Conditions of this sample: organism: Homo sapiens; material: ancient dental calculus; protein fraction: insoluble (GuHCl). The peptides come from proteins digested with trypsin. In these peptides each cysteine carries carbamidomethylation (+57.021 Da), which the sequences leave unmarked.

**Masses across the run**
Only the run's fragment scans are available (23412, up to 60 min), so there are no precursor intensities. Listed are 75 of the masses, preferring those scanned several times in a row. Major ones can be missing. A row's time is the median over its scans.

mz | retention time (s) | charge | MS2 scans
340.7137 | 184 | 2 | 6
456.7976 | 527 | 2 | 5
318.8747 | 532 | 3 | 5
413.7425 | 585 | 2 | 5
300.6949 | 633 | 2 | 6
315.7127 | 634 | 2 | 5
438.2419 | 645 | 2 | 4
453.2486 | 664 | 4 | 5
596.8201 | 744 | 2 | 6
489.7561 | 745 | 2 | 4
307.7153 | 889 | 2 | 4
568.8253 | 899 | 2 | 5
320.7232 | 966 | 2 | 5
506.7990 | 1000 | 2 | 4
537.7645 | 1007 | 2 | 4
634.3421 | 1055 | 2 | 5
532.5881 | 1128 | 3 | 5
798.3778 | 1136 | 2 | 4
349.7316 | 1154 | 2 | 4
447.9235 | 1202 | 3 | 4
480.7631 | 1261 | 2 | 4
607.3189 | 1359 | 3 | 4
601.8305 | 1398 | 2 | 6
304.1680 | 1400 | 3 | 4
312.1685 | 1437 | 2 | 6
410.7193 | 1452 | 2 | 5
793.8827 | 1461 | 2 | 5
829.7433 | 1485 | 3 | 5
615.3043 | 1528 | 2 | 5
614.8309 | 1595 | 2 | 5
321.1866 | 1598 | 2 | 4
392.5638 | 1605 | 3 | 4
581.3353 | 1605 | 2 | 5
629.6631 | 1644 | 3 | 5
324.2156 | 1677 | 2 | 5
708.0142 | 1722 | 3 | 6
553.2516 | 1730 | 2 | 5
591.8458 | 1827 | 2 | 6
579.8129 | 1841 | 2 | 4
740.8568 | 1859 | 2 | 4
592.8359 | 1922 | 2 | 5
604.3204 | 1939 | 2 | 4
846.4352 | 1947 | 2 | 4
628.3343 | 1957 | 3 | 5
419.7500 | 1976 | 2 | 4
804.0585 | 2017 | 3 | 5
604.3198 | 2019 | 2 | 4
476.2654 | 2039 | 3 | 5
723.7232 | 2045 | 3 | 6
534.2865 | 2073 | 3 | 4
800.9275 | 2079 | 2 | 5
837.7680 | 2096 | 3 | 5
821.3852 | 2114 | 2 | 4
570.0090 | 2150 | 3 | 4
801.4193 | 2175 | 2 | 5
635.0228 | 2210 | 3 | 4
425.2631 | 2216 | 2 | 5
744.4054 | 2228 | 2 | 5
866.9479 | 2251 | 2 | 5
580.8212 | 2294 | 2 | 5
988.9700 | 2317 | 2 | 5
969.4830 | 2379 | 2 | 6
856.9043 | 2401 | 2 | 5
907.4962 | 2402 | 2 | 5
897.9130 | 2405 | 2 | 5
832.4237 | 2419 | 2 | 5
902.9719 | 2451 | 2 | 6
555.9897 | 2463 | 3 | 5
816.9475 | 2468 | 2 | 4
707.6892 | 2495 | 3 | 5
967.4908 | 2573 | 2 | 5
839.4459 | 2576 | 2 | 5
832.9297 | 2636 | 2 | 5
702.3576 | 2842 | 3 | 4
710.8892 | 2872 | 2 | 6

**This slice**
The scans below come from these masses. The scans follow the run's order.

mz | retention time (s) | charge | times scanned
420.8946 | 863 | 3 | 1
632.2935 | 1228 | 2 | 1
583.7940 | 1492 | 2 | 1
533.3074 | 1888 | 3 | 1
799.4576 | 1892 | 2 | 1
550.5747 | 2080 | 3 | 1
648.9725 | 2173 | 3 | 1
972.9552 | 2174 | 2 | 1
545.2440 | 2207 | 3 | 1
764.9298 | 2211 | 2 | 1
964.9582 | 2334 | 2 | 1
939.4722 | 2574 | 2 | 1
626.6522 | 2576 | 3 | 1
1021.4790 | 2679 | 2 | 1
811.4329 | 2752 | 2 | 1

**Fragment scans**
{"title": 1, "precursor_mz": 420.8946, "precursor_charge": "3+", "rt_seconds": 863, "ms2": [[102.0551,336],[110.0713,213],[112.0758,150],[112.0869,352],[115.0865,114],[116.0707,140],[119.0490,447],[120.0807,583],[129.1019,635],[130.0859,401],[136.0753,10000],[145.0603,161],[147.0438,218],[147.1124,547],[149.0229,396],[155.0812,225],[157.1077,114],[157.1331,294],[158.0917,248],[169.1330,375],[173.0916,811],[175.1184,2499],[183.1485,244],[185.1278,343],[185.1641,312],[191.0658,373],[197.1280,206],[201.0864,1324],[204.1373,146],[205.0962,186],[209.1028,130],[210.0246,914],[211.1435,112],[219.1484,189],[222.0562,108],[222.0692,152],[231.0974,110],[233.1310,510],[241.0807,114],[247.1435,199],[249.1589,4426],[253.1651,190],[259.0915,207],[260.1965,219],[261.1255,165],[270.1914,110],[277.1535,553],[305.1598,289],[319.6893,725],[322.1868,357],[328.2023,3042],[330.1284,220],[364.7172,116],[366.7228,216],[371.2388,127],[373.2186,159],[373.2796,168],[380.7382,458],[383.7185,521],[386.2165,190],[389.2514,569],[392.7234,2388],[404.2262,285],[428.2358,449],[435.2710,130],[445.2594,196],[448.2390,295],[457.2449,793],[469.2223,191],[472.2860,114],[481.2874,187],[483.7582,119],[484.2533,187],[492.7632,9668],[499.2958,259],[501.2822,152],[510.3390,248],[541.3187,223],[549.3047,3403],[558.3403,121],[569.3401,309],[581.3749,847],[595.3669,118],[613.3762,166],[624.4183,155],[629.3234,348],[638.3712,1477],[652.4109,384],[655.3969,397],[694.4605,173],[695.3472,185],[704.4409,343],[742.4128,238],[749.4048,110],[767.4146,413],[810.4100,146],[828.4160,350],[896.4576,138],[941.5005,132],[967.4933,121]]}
Candidate sequences: {"YLAEEPINRR": 0.99}
Annotated peaks: 175.12 -> y1 | 445.26 -> y3 | 558.34 -> y4 | 655.40 -> y5 | 328.20 -> y5^2+ | 392.72 -> y6^2+ | 457.24 -> y7^2+ | 492.76 -> y8^2+ | 549.30 -> y9^2+ | 277.15 -> b2 | 157.11 -> y1-18 | 158.09 -> y1-17 | 428.24 -> y3-17 | 541.32 -> y4-17 | 638.37 -> y5-17 | 319.69 -> y5-17^2+ | 767.41 -> y6-17 | 383.72 -> y6-18^2+ | 896.46 -> y7-17 | 448.24 -> y7-18^2+ | 967.49 -> y8-17 | 483.76 -> y8-18^2+ | 484.25 -> y8-17^2+ | 249.16 -> a2 | 157.13 -> int. LA-28 | 173.09 -> int. AE-28 | 183.15 -> int. PI-28 | 185.13 -> int. LA | 201.09 -> int. AE | 211.14 -> int. PI | 231.10 -> int. EE-28 | 241.08 -> int. EE-18 | 259.09 -> int. EE | 330.13 -> int. AEE | 481.29 -> int. PINR | 102.06 -> E immonium | 112.09 -> R-17 immonium | 136.08 -> Y immonium

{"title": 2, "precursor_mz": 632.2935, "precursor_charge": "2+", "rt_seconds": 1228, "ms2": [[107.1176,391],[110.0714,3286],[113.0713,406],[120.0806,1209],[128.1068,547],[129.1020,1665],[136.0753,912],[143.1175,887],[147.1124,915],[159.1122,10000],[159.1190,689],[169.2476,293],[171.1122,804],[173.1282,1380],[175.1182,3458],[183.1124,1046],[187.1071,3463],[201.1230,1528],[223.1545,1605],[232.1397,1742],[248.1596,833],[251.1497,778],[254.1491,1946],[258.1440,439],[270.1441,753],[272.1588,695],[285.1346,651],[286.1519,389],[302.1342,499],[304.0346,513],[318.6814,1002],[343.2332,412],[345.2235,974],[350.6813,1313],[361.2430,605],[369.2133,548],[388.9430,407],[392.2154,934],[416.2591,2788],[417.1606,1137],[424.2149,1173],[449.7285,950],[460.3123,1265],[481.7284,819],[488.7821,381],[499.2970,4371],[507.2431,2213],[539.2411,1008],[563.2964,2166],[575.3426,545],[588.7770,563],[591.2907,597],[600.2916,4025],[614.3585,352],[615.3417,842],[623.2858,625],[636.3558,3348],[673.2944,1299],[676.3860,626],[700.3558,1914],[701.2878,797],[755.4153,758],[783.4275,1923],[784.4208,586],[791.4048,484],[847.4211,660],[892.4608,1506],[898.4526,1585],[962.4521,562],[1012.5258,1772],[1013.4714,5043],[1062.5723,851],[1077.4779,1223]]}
Candidate sequences: {"SVDDFHM[+15.9949]ALGR": 0.99}
Annotated peaks: 175.12 -> y1 | 232.14 -> y2 | 345.22 -> y3 | 416.26 -> y4 | 563.30 -> y5 | 700.36 -> y6 | 350.68 -> y6^2+ | 847.42 -> y7 | 424.21 -> y7^2+ | 962.45 -> y8 | 481.73 -> y8^2+ | 1077.48 -> y9 | 539.24 -> y9^2+ | 588.78 -> y10^2+ | 187.11 -> b2 | 302.13 -> b3 | 417.16 -> b4 | 701.29 -> b6 | 499.30 -> y5-64 | 636.36 -> y6-64 | 318.68 -> y6-64^2+ | 783.43 -> y7-64 | 392.22 -> y7-64^2+ | 898.45 -> y8-64 | 449.73 -> y8-64^2+ | 1013.47 -> y9-64 | 507.24 -> y9-64^2+ | 159.11 -> a2 | 673.29 -> a6 | 600.29 -> precursor-64^2+ | 623.29 -> precursor-18^2+ | 143.12 -> int. LG-28 | 171.11 -> int. LG | 285.13 -> int. FH | 110.07 -> H immonium | 120.08 -> F immonium

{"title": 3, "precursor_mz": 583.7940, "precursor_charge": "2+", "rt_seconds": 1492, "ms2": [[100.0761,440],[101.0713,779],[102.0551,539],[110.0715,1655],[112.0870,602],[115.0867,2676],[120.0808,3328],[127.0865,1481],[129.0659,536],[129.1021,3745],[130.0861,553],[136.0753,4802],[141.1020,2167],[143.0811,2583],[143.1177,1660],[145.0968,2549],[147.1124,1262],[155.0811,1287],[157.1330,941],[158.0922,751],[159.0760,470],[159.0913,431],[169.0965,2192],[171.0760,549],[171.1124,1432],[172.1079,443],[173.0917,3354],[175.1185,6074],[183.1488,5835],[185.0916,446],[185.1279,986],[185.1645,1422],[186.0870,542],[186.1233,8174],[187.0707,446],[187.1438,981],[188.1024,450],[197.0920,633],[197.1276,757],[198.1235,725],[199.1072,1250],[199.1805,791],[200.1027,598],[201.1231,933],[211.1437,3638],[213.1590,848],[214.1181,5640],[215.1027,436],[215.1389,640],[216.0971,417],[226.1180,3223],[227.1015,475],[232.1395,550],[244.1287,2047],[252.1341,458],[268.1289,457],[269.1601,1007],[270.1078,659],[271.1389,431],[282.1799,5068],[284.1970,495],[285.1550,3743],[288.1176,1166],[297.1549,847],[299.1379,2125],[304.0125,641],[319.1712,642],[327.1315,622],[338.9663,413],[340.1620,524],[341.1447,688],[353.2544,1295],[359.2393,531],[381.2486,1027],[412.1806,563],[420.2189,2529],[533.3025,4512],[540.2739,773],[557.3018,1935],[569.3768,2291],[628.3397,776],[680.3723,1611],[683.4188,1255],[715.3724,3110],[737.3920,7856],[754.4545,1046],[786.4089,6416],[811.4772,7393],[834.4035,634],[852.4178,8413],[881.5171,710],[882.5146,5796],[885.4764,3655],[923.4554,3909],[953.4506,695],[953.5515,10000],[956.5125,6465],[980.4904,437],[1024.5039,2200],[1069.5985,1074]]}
Candidate sequences: {"AATADGFLTSGR": 0.99}
Annotated peaks: 175.12 -> y1 | 232.14 -> y2 | 319.17 -> y3 | 420.22 -> y4 | 533.30 -> y5 | 680.37 -> y6 | 737.39 -> y7 | 852.42 -> y8 | 923.46 -> y9 | 1024.50 -> y10 | 143.08 -> b2 | 244.13 -> b3 | 158.09 -> y1-17 | 834.40 -> y8-18 | 226.12 -> b3-18 | 297.15 -> b4-18 | 412.18 -> b5-18 | 115.09 -> a2 | 270.11 -> int. TAD-18 | 288.12 -> int. TAD | 112.09 -> R-17 immonium | 120.08 -> F immonium

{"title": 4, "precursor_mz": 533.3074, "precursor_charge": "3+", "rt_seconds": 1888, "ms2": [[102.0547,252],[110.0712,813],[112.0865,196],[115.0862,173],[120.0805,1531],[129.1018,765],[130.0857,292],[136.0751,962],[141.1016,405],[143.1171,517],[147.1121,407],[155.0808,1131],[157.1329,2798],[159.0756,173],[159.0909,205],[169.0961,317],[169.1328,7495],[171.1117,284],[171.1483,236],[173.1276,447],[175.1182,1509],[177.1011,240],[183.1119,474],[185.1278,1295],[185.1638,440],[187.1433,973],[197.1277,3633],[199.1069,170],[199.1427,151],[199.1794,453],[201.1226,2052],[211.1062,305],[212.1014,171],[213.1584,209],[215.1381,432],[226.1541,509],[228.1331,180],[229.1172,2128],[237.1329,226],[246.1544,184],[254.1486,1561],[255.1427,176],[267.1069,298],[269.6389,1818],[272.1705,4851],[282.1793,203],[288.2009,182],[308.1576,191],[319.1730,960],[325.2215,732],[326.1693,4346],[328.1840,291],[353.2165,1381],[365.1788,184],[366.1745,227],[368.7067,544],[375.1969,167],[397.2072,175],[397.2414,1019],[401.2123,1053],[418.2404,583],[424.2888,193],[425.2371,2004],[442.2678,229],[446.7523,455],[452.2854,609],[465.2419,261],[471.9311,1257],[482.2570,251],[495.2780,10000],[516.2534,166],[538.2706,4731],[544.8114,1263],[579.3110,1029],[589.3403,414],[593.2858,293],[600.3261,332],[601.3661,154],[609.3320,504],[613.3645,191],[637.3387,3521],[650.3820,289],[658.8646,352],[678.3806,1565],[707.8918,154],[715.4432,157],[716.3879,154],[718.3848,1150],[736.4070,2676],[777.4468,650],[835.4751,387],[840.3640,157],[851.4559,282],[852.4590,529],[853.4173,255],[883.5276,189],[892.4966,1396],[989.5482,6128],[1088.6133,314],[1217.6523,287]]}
Candidate sequences: {"LAPVEVPGVVVHEPR": 0.99}
Annotated peaks: 175.12 -> y1 | 272.17 -> y2 | 401.21 -> y3 | 538.27 -> y4 | 269.64 -> y4^2+ | 637.34 -> y5 | 319.17 -> y5^2+ | 736.41 -> y6 | 368.71 -> y6^2+ | 835.48 -> y7 | 418.24 -> y7^2+ | 892.50 -> y8 | 446.75 -> y8^2+ | 989.55 -> y9 | 495.28 -> y9^2+ | 1088.61 -> y10 | 544.81 -> y10^2+ | 1217.65 -> y11 | 609.33 -> y11^2+ | 658.86 -> y12^2+ | 471.93 -> y13^3+ | 185.13 -> b2 | 282.18 -> b3 | 255.14 -> y2-17 | 600.33 -> y11-18^2+ | 157.13 -> a2 | 141.10 -> int. AP-28 | 155.08 -> int. PG | 169.10 -> int. AP | 169.13 -> int. PV-28 | 171.15 -> int. VV-28 | 197.13 -> int. PV | 199.14 -> int. VV | 201.12 -> int. VE-28 | 211.11 -> int. VE-18 | 229.12 -> int. VE | 237.13 -> int. VH | 254.15 -> int. VPG | 267.11 -> int. HE | 308.16 -> int. PVE-18 | 326.17 -> int. PVE | 328.18 -> int. VEV | 353.22 -> int. VPGV | 366.17 -> int. VHE | 397.21 -> int. APVE | 425.24 -> int. PVEV | 452.29 -> int. PGVVV | 465.24 -> int. VVHE | 579.31 -> int. PVEVPG | 589.34 -> int. PGVVVH | 102.05 -> E immonium | 110.07 -> H immonium | 112.09 -> R-17 immonium

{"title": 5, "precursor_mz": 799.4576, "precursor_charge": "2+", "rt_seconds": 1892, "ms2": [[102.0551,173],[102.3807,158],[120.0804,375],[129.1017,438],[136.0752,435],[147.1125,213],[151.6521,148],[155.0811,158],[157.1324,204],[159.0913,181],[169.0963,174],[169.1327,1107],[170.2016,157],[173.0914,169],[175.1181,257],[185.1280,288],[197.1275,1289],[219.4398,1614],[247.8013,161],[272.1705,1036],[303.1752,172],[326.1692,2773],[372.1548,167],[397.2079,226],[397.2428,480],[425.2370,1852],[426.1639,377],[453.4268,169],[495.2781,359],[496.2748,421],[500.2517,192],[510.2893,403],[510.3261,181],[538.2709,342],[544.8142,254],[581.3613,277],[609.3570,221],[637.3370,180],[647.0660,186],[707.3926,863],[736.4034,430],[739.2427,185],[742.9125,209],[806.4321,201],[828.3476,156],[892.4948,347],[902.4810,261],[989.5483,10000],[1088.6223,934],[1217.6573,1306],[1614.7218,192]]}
The same neutral mass as scan 4, at another charge and at about the same time. The peaks in common include that scan's y5, y6, y8, y9, y9^2+, y10, y10^2+ and y11.
Candidate sequences: {"LAPVEVPGVVVHEPR": 0.99}
Annotated peaks: 175.12 -> y1 | 272.17 -> y2 | 538.27 -> y4 | 637.34 -> y5 | 736.40 -> y6 | 892.49 -> y8 | 989.55 -> y9 | 495.28 -> y9^2+ | 1088.62 -> y10 | 544.81 -> y10^2+ | 1217.66 -> y11 | 707.39 -> y13^2+ | 742.91 -> y14^2+ | 185.13 -> b2 | 510.29 -> b5 | 609.36 -> b6 | 157.13 -> a2 | 581.36 -> a6 | 155.08 -> int. PG | 169.10 -> int. AP | 169.13 -> int. PV-28 | 197.13 -> int. PV | 326.17 -> int. PVE | 397.21 -> int. APVE | 425.24 -> int. PVEV | 102.06 -> E immonium

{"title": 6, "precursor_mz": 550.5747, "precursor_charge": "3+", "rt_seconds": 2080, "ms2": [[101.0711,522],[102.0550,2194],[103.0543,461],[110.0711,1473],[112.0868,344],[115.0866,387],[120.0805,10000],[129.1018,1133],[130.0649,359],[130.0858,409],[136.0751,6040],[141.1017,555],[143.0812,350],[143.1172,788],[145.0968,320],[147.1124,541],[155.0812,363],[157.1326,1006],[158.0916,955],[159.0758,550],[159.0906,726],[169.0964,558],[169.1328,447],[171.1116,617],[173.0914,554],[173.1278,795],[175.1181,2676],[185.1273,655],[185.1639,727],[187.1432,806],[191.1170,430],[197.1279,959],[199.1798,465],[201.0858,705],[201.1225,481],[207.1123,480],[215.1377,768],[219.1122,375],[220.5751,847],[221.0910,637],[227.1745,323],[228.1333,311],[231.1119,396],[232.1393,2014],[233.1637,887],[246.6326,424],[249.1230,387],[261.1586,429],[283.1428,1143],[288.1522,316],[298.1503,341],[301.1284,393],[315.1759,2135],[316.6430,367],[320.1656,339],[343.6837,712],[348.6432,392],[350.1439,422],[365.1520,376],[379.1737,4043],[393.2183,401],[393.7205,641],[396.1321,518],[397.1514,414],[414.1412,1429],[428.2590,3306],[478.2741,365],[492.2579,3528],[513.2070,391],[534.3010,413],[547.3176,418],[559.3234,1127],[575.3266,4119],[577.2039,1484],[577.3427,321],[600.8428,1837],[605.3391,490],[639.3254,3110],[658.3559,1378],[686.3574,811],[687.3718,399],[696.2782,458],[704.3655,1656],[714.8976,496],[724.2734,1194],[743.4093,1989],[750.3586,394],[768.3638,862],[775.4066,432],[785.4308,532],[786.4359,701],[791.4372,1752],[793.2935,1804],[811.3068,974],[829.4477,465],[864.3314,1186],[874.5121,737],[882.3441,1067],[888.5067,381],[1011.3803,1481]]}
Candidate sequences: {"M[+15.9949]EHYFSAEFLM[+15.9949]GR": 0.98}
Annotated peaks: 175.12 -> y1 | 232.14 -> y2 | 379.17 -> y3 | 492.26 -> y4 | 246.63 -> y4^2+ | 639.33 -> y5 | 320.17 -> y5^2+ | 768.36 -> y6 | 414.14 -> b3 | 577.20 -> b4 | 724.27 -> b5 | 811.31 -> b6 | 882.34 -> b7 | 1011.38 -> b8 | 158.09 -> y1-17 | 315.18 -> y3-64 | 428.26 -> y4-64 | 575.33 -> y5-64 | 704.37 -> y6-64 | 750.36 -> y6-18 | 775.41 -> y7-64 | 350.14 -> b3-64 | 396.13 -> b3-18 | 513.21 -> b4-64 | 793.29 -> b6-18 | 397.15 -> b6-18^2+ | 864.33 -> b7-18 | 696.28 -> a5 | 159.08 -> int. SA | 173.09 -> int. AE-28 | 201.09 -> int. AE | 233.16 -> int. FL-28 | 261.16 -> int. FL | 301.13 -> int. HY | 102.06 -> E immonium | 110.07 -> H immonium | 112.09 -> R-17 immonium | 120.08 -> F immonium | 136.08 -> Y immonium

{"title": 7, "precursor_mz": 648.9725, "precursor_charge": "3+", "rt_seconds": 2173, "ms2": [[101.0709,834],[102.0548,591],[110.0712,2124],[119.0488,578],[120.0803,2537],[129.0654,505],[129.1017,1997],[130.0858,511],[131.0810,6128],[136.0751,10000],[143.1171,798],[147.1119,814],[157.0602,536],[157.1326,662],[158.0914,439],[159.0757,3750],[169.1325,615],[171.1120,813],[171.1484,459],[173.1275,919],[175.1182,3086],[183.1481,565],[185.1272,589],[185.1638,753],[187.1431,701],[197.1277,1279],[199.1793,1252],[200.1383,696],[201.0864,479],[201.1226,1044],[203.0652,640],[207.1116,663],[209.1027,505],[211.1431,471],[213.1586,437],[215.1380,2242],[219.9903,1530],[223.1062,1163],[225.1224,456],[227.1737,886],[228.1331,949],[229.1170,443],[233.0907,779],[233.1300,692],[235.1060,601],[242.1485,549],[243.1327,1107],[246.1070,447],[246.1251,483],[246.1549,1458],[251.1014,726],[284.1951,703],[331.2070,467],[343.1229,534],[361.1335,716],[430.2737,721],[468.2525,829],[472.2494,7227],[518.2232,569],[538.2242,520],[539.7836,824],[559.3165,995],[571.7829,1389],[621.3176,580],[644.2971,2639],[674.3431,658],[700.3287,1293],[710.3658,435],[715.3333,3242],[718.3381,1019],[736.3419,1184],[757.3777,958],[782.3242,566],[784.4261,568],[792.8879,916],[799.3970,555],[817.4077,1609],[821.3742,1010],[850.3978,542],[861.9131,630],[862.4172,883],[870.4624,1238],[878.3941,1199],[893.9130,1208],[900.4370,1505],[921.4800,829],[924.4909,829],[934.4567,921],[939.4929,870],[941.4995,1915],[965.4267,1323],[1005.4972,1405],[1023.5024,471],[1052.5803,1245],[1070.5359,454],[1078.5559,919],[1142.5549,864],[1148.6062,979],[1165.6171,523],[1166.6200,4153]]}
Candidate sequences: {"M[+15.9949]IQESLVYSYAGDPEAR": 0.99}
Annotated peaks: 175.12 -> y1 | 246.15 -> y2 | 472.25 -> y4 | 644.30 -> y6 | 715.33 -> y7 | 878.39 -> y8 | 965.43 -> y9 | 518.22 -> b4 | 718.34 -> b6 | 817.41 -> b7 | 158.09 -> y1-17 | 197.13 -> b2-64 | 700.33 -> b6-18 | 799.40 -> b7-18 | 233.13 -> a2 | 101.07 -> Q immonium | 102.05 -> E immonium | 136.08 -> Y immonium

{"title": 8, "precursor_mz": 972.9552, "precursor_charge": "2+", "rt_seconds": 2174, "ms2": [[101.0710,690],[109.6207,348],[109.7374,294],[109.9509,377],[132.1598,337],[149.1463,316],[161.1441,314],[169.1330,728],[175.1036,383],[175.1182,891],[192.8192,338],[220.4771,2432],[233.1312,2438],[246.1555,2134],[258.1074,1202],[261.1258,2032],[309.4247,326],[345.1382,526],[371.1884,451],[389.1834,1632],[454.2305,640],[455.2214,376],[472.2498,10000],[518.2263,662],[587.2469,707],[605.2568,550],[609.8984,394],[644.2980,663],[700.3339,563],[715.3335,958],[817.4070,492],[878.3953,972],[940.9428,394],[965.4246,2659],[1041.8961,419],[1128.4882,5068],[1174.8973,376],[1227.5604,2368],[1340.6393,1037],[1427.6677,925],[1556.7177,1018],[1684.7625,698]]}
The same neutral mass as scan 7, at another charge and at about the same time. The peaks in common include scan 7's b7, y1, y2, y4, y6, y7, y8 and y9.
Candidate sequences: {"M[+15.9949]IQESLVYSYAGDPEAR": 0.99}
Annotated peaks: 175.12 -> y1 | 246.16 -> y2 | 472.25 -> y4 | 644.30 -> y6 | 715.33 -> y7 | 878.40 -> y8 | 965.42 -> y9 | 1128.49 -> y10 | 1227.56 -> y11 | 1340.64 -> y12 | 1427.67 -> y13 | 1556.72 -> y14 | 1684.76 -> y15 | 261.13 -> b2 | 389.18 -> b3 | 518.23 -> b4 | 605.26 -> b5 | 817.41 -> b7 | 455.22 -> y4-17 | 454.23 -> b4-64 | 587.25 -> b5-18 | 700.33 -> b6-18 | 233.13 -> a2 | 258.11 -> int. QE | 345.14 -> int. QES | 371.19 -> int. IQE | 101.07 -> Q immonium

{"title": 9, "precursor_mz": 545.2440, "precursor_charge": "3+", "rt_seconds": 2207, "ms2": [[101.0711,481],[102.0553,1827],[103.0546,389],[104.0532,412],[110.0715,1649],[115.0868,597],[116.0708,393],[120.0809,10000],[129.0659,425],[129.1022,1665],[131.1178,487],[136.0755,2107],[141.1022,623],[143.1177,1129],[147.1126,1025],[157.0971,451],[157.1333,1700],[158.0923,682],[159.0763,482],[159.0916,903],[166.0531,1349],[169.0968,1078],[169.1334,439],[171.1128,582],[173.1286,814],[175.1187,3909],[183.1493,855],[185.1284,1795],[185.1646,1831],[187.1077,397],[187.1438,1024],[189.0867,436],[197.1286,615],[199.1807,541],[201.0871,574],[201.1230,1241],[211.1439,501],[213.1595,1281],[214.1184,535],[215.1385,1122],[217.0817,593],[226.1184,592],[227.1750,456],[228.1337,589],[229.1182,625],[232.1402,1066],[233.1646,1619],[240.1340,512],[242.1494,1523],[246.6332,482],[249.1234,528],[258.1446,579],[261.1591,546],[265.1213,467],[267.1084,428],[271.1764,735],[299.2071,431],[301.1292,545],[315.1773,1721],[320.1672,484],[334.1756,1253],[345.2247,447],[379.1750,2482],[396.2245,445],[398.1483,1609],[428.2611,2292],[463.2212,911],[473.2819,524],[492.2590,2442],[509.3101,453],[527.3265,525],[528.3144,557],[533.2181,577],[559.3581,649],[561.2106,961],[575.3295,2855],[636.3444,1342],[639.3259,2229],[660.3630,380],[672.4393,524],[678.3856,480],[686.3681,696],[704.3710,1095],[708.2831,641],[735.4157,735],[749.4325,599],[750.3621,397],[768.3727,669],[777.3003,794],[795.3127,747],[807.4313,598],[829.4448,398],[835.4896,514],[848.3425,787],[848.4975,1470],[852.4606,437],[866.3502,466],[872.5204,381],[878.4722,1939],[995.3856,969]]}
Relative to scan 6, this peptide measures about 15.99 Da lighter. The peaks in common include scan 6's y1, y2, y3, y4, y4^2+, y5, y5^2+ and y6. Moved by the same mass: scan 6's b3 to 398.15, b4 to 561.21, b5 to 708.28, b6 to 795.31, b7 to 866.35.
Candidate sequences: {"MEHYFSAEFLM[+15.9949]GR": 0.99}
Annotated peaks: 175.12 -> y1 | 232.14 -> y2 | 379.18 -> y3 | 492.26 -> y4 | 246.63 -> y4^2+ | 639.33 -> y5 | 320.17 -> y5^2+ | 768.37 -> y6 | 398.15 -> b3 | 561.21 -> b4 | 708.28 -> b5 | 795.31 -> b6 | 866.35 -> b7 | 995.39 -> b8 | 158.09 -> y1-17 | 315.18 -> y3-64 | 428.26 -> y4-64 | 575.33 -> y5-64 | 704.37 -> y6-64 | 750.36 -> y6-18 | 777.30 -> b6-18 | 848.34 -> b7-18 | 533.22 -> a4 | 102.06 -> E immonium | 104.05 -> M immonium | 110.07 -> H immonium | 120.08 -> F immonium | 136.08 -> Y immonium

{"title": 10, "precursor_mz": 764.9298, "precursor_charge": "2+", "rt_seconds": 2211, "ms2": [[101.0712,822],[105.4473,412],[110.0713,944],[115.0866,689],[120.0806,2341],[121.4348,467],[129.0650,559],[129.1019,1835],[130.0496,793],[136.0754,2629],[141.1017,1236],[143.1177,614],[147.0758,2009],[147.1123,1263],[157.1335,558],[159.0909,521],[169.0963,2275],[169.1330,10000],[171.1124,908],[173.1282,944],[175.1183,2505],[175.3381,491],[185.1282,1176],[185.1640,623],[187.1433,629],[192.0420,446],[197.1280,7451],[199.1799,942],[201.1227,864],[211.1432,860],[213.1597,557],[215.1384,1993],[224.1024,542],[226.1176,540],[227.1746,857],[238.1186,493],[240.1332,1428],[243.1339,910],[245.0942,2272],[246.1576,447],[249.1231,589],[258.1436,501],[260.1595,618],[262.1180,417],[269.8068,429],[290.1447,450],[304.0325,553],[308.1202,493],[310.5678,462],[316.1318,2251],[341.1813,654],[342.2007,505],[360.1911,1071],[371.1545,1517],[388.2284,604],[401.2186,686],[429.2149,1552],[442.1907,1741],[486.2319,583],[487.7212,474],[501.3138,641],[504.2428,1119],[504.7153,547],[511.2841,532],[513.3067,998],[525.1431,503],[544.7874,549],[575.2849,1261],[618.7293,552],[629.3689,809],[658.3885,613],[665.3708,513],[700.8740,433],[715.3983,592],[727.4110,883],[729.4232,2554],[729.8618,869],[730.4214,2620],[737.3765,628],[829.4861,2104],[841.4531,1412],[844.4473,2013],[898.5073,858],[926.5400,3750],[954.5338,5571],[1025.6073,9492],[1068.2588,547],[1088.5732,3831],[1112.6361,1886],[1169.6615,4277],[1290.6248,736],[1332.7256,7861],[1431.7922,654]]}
Candidate sequences: {"PVYGSPVVTQLVNR": 0.99}
Annotated peaks: 175.12 -> y1 | 388.23 -> y3 | 501.31 -> y4 | 629.37 -> y5 | 730.42 -> y6 | 829.49 -> y7 | 1025.61 -> y9 | 513.31 -> y9^2+ | 1112.64 -> y10 | 1169.66 -> y11 | 1332.73 -> y12 | 1431.79 -> y13 | 197.13 -> b2 | 360.19 -> b3 | 504.24 -> b5 | 486.23 -> b5-18 | 169.13 -> a2 | 173.13 -> int. VT-28 | 185.16 -> int. LV-28 | 201.12 -> int. VT | 213.16 -> int. LV | 341.18 -> int. GSPV | 101.07 -> Q immonium | 136.08 -> Y immonium

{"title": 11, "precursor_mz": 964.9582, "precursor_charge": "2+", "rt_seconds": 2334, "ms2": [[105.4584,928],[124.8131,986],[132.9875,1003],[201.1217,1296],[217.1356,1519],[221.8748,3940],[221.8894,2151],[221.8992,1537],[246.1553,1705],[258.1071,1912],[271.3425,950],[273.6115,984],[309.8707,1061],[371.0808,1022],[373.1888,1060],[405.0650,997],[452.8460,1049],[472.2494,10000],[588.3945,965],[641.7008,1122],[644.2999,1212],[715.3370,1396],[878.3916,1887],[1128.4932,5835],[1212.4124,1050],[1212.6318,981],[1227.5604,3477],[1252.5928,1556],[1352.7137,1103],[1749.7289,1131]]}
Against scan 7, this peptide measures about 15.99 Da lighter. The peaks in common include scan 7's y2, y4, y6, y7 and y8.
Candidate sequences: {"MIQESLVYSYAGDPEAR": 0.99}
Annotated peaks: 246.16 -> y2 | 472.25 -> y4 | 644.30 -> y6 | 715.34 -> y7 | 878.39 -> y8 | 1128.49 -> y10 | 1227.56 -> y11 | 373.19 -> b3 | 217.14 -> a2 | 201.12 -> int. SL | 258.11 -> int. QE

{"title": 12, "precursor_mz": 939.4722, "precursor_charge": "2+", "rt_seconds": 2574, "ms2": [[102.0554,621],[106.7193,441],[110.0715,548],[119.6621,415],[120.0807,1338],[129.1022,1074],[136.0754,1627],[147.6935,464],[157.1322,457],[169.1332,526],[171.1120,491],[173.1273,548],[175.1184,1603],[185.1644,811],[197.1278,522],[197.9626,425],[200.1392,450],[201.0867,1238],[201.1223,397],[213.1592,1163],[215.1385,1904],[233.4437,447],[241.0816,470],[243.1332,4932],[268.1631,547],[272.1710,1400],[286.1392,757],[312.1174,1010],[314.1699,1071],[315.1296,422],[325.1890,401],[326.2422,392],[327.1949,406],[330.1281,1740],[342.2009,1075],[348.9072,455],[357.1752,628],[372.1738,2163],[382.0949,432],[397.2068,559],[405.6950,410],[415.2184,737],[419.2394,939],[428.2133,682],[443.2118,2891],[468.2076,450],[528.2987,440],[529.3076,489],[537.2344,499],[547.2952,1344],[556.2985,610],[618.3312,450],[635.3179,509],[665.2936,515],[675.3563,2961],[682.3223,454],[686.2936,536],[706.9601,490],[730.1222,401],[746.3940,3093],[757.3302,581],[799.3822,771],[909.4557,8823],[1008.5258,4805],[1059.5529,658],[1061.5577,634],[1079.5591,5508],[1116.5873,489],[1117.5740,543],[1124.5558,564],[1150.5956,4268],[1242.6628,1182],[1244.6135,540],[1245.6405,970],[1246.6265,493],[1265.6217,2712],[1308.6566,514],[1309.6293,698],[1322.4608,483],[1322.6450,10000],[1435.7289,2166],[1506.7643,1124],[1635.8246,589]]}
Candidate sequences: {"IEEALGDAAVYAGAGAFPR": 0.99}
Annotated peaks: 175.12 -> y1 | 272.17 -> y2 | 419.24 -> y3 | 547.30 -> y5 | 618.33 -> y6 | 675.36 -> y7 | 746.39 -> y8 | 909.46 -> y9 | 1008.53 -> y10 | 1079.56 -> y11 | 1150.60 -> y12 | 1265.62 -> y13 | 1322.65 -> y14 | 1435.73 -> y15 | 1506.76 -> y16 | 243.13 -> b2 | 372.17 -> b3 | 443.21 -> b4 | 556.30 -> b5 | 799.38 -> b8 | 215.14 -> a2 | 415.22 -> a4 | 528.30 -> a5 | 171.11 -> int. LG | 201.09 -> int. EA | 286.14 -> int. LGD | 312.12 -> int. EEA-18 | 314.17 -> int. EAL | 315.13 -> int. GDAA | 330.13 -> int. EEA | 357.18 -> int. ALGD | 102.06 -> E immonium | 120.08 -> F immonium | 136.08 -> Y immonium

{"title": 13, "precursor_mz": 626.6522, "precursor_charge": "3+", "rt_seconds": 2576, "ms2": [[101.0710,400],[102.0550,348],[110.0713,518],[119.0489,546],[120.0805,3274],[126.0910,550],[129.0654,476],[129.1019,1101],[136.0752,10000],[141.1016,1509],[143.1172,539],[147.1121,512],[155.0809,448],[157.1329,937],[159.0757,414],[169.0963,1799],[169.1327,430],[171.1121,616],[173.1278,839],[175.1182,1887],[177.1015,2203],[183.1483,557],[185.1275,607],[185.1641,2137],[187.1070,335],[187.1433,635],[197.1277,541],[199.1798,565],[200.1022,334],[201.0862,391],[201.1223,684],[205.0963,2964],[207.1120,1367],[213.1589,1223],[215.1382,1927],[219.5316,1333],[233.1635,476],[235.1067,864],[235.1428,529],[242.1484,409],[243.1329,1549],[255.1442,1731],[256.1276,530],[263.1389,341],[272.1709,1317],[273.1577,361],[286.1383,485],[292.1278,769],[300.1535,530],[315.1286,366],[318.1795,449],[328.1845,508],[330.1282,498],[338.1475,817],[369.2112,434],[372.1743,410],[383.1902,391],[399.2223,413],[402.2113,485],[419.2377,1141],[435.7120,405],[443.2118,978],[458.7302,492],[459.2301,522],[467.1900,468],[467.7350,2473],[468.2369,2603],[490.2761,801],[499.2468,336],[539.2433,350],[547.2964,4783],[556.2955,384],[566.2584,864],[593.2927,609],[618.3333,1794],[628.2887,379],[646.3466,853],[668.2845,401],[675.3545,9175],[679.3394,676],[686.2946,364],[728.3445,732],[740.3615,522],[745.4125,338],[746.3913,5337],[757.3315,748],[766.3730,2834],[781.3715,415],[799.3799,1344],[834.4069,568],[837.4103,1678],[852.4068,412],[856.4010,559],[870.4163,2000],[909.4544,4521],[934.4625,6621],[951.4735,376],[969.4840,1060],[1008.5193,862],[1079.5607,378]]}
The same neutral mass as scan 12, at another charge and at about the same time. The peaks in common include scan 12's y3, y5, y6, y7, y8, y9, y10 and y11.
Candidate sequences: {"IEEALGDAAVYAGAGAFPR": 0.99}
Annotated peaks: 175.12 -> y1 | 272.17 -> y2 | 419.24 -> y3 | 490.28 -> y4 | 547.30 -> y5 | 618.33 -> y6 | 675.35 -> y7 | 746.39 -> y8 | 909.45 -> y9 | 1008.52 -> y10 | 1079.56 -> y11 | 243.13 -> b2 | 372.17 -> b3 | 443.21 -> b4 | 556.30 -> b5 | 728.34 -> b7 | 799.38 -> b8 | 870.42 -> b9 | 969.48 -> b10 | 255.14 -> y2-17 | 402.21 -> y3-17 | 781.37 -> b8-18 | 852.41 -> b9-18 | 951.47 -> b10-18 | 215.14 -> a2 | 101.07 -> int. AG-28 | 129.07 -> int. AG | 143.12 -> int. LG-28 | 157.13 -> int. AL-28 | 171.11 -> int. LG | 185.13 -> int. AL | 200.10 -> int. AGA | 201.09 -> int. EA | 207.11 -> int. YA-28 | 235.11 -> int. YA | 235.14 -> int. VY-28 | 242.15 -> int. ALG | 263.14 -> int. VY | 286.14 -> int. LGD | 292.13 -> int. YAG | 315.13 -> int. GDAA | 330.13 -> int. EEA | 102.06 -> E immonium | 120.08 -> F immonium | 136.08 -> Y immonium

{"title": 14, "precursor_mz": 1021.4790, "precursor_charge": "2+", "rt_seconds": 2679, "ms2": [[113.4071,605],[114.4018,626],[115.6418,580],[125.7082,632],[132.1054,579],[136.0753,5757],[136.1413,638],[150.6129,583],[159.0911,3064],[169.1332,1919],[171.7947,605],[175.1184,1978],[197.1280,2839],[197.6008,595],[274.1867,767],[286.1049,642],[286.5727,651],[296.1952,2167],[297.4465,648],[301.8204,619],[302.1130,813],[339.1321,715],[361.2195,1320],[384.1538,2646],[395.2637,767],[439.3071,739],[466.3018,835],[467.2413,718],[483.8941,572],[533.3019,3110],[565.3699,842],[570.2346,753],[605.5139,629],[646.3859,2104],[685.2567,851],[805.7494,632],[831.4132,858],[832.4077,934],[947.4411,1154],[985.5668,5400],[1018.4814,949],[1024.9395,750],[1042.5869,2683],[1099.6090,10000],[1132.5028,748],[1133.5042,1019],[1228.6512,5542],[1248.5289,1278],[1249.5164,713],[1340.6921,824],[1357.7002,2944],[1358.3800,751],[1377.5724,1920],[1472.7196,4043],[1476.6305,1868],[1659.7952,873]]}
Candidate sequences: {"YGYWDEEGGPEIITASVR": 0.99}
Annotated peaks: 175.12 -> y1 | 274.19 -> y2 | 361.22 -> y3 | 533.30 -> y5 | 646.39 -> y6 | 985.57 -> y9 | 1042.59 -> y10 | 1099.61 -> y11 | 1228.65 -> y12 | 1357.70 -> y13 | 1472.72 -> y14 | 384.15 -> b3 | 570.23 -> b4 | 685.26 -> b5 | 302.11 -> int. WD | 136.08 -> Y immonium | 159.09 -> W immonium

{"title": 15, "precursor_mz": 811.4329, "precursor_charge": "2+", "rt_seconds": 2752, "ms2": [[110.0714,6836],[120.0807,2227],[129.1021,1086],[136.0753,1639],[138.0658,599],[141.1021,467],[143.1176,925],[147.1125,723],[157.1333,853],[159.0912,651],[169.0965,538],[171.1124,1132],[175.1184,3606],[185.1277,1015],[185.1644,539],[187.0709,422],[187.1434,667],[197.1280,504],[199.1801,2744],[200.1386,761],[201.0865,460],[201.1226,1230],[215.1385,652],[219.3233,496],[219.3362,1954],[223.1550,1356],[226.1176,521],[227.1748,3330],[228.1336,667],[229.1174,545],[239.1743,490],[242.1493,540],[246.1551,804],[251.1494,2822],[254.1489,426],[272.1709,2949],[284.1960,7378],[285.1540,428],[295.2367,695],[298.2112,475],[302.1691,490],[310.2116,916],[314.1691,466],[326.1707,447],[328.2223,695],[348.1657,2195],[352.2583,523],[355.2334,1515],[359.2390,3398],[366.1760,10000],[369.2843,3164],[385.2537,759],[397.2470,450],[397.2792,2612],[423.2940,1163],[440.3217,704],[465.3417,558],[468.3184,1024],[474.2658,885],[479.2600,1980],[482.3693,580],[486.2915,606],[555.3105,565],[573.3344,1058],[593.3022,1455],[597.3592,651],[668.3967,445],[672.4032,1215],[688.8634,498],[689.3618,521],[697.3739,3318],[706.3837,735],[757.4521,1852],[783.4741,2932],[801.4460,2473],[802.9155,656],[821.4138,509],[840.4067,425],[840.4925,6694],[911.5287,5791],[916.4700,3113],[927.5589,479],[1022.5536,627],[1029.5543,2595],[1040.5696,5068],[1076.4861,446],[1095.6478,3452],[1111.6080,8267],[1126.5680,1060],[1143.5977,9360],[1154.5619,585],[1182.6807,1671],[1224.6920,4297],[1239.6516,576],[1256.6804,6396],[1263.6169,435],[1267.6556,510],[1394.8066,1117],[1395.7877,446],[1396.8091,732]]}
Candidate sequences: unidentified

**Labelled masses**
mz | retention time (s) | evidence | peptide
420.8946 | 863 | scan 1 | YLAEEPINRR
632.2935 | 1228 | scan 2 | SVDDFHM[+15.9949]ALGR
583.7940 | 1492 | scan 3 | AATADGFLTSGR
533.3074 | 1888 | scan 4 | LAPVEVPGVVVHEPR
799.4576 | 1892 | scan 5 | LAPVEVPGVVVHEPR
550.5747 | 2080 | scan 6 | M[+15.9949]EHYFSAEFLM[+15.9949]GR
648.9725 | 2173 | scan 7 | M[+15.9949]IQESLVYSYAGDPEAR
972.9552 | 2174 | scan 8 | M[+15.9949]IQESLVYSYAGDPEAR
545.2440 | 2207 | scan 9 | MEHYFSAEFLM[+15.9949]GR
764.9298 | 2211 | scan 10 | PVYGSPVVTQLVNR
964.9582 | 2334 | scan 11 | MIQESLVYSYAGDPEAR
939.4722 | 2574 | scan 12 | IEEALGDAAVYAGAGAFPR
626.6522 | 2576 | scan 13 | IEEALGDAAVYAGAGAFPR
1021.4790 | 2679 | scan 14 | YGYWDEEGGPEIITASVR
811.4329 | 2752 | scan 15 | no label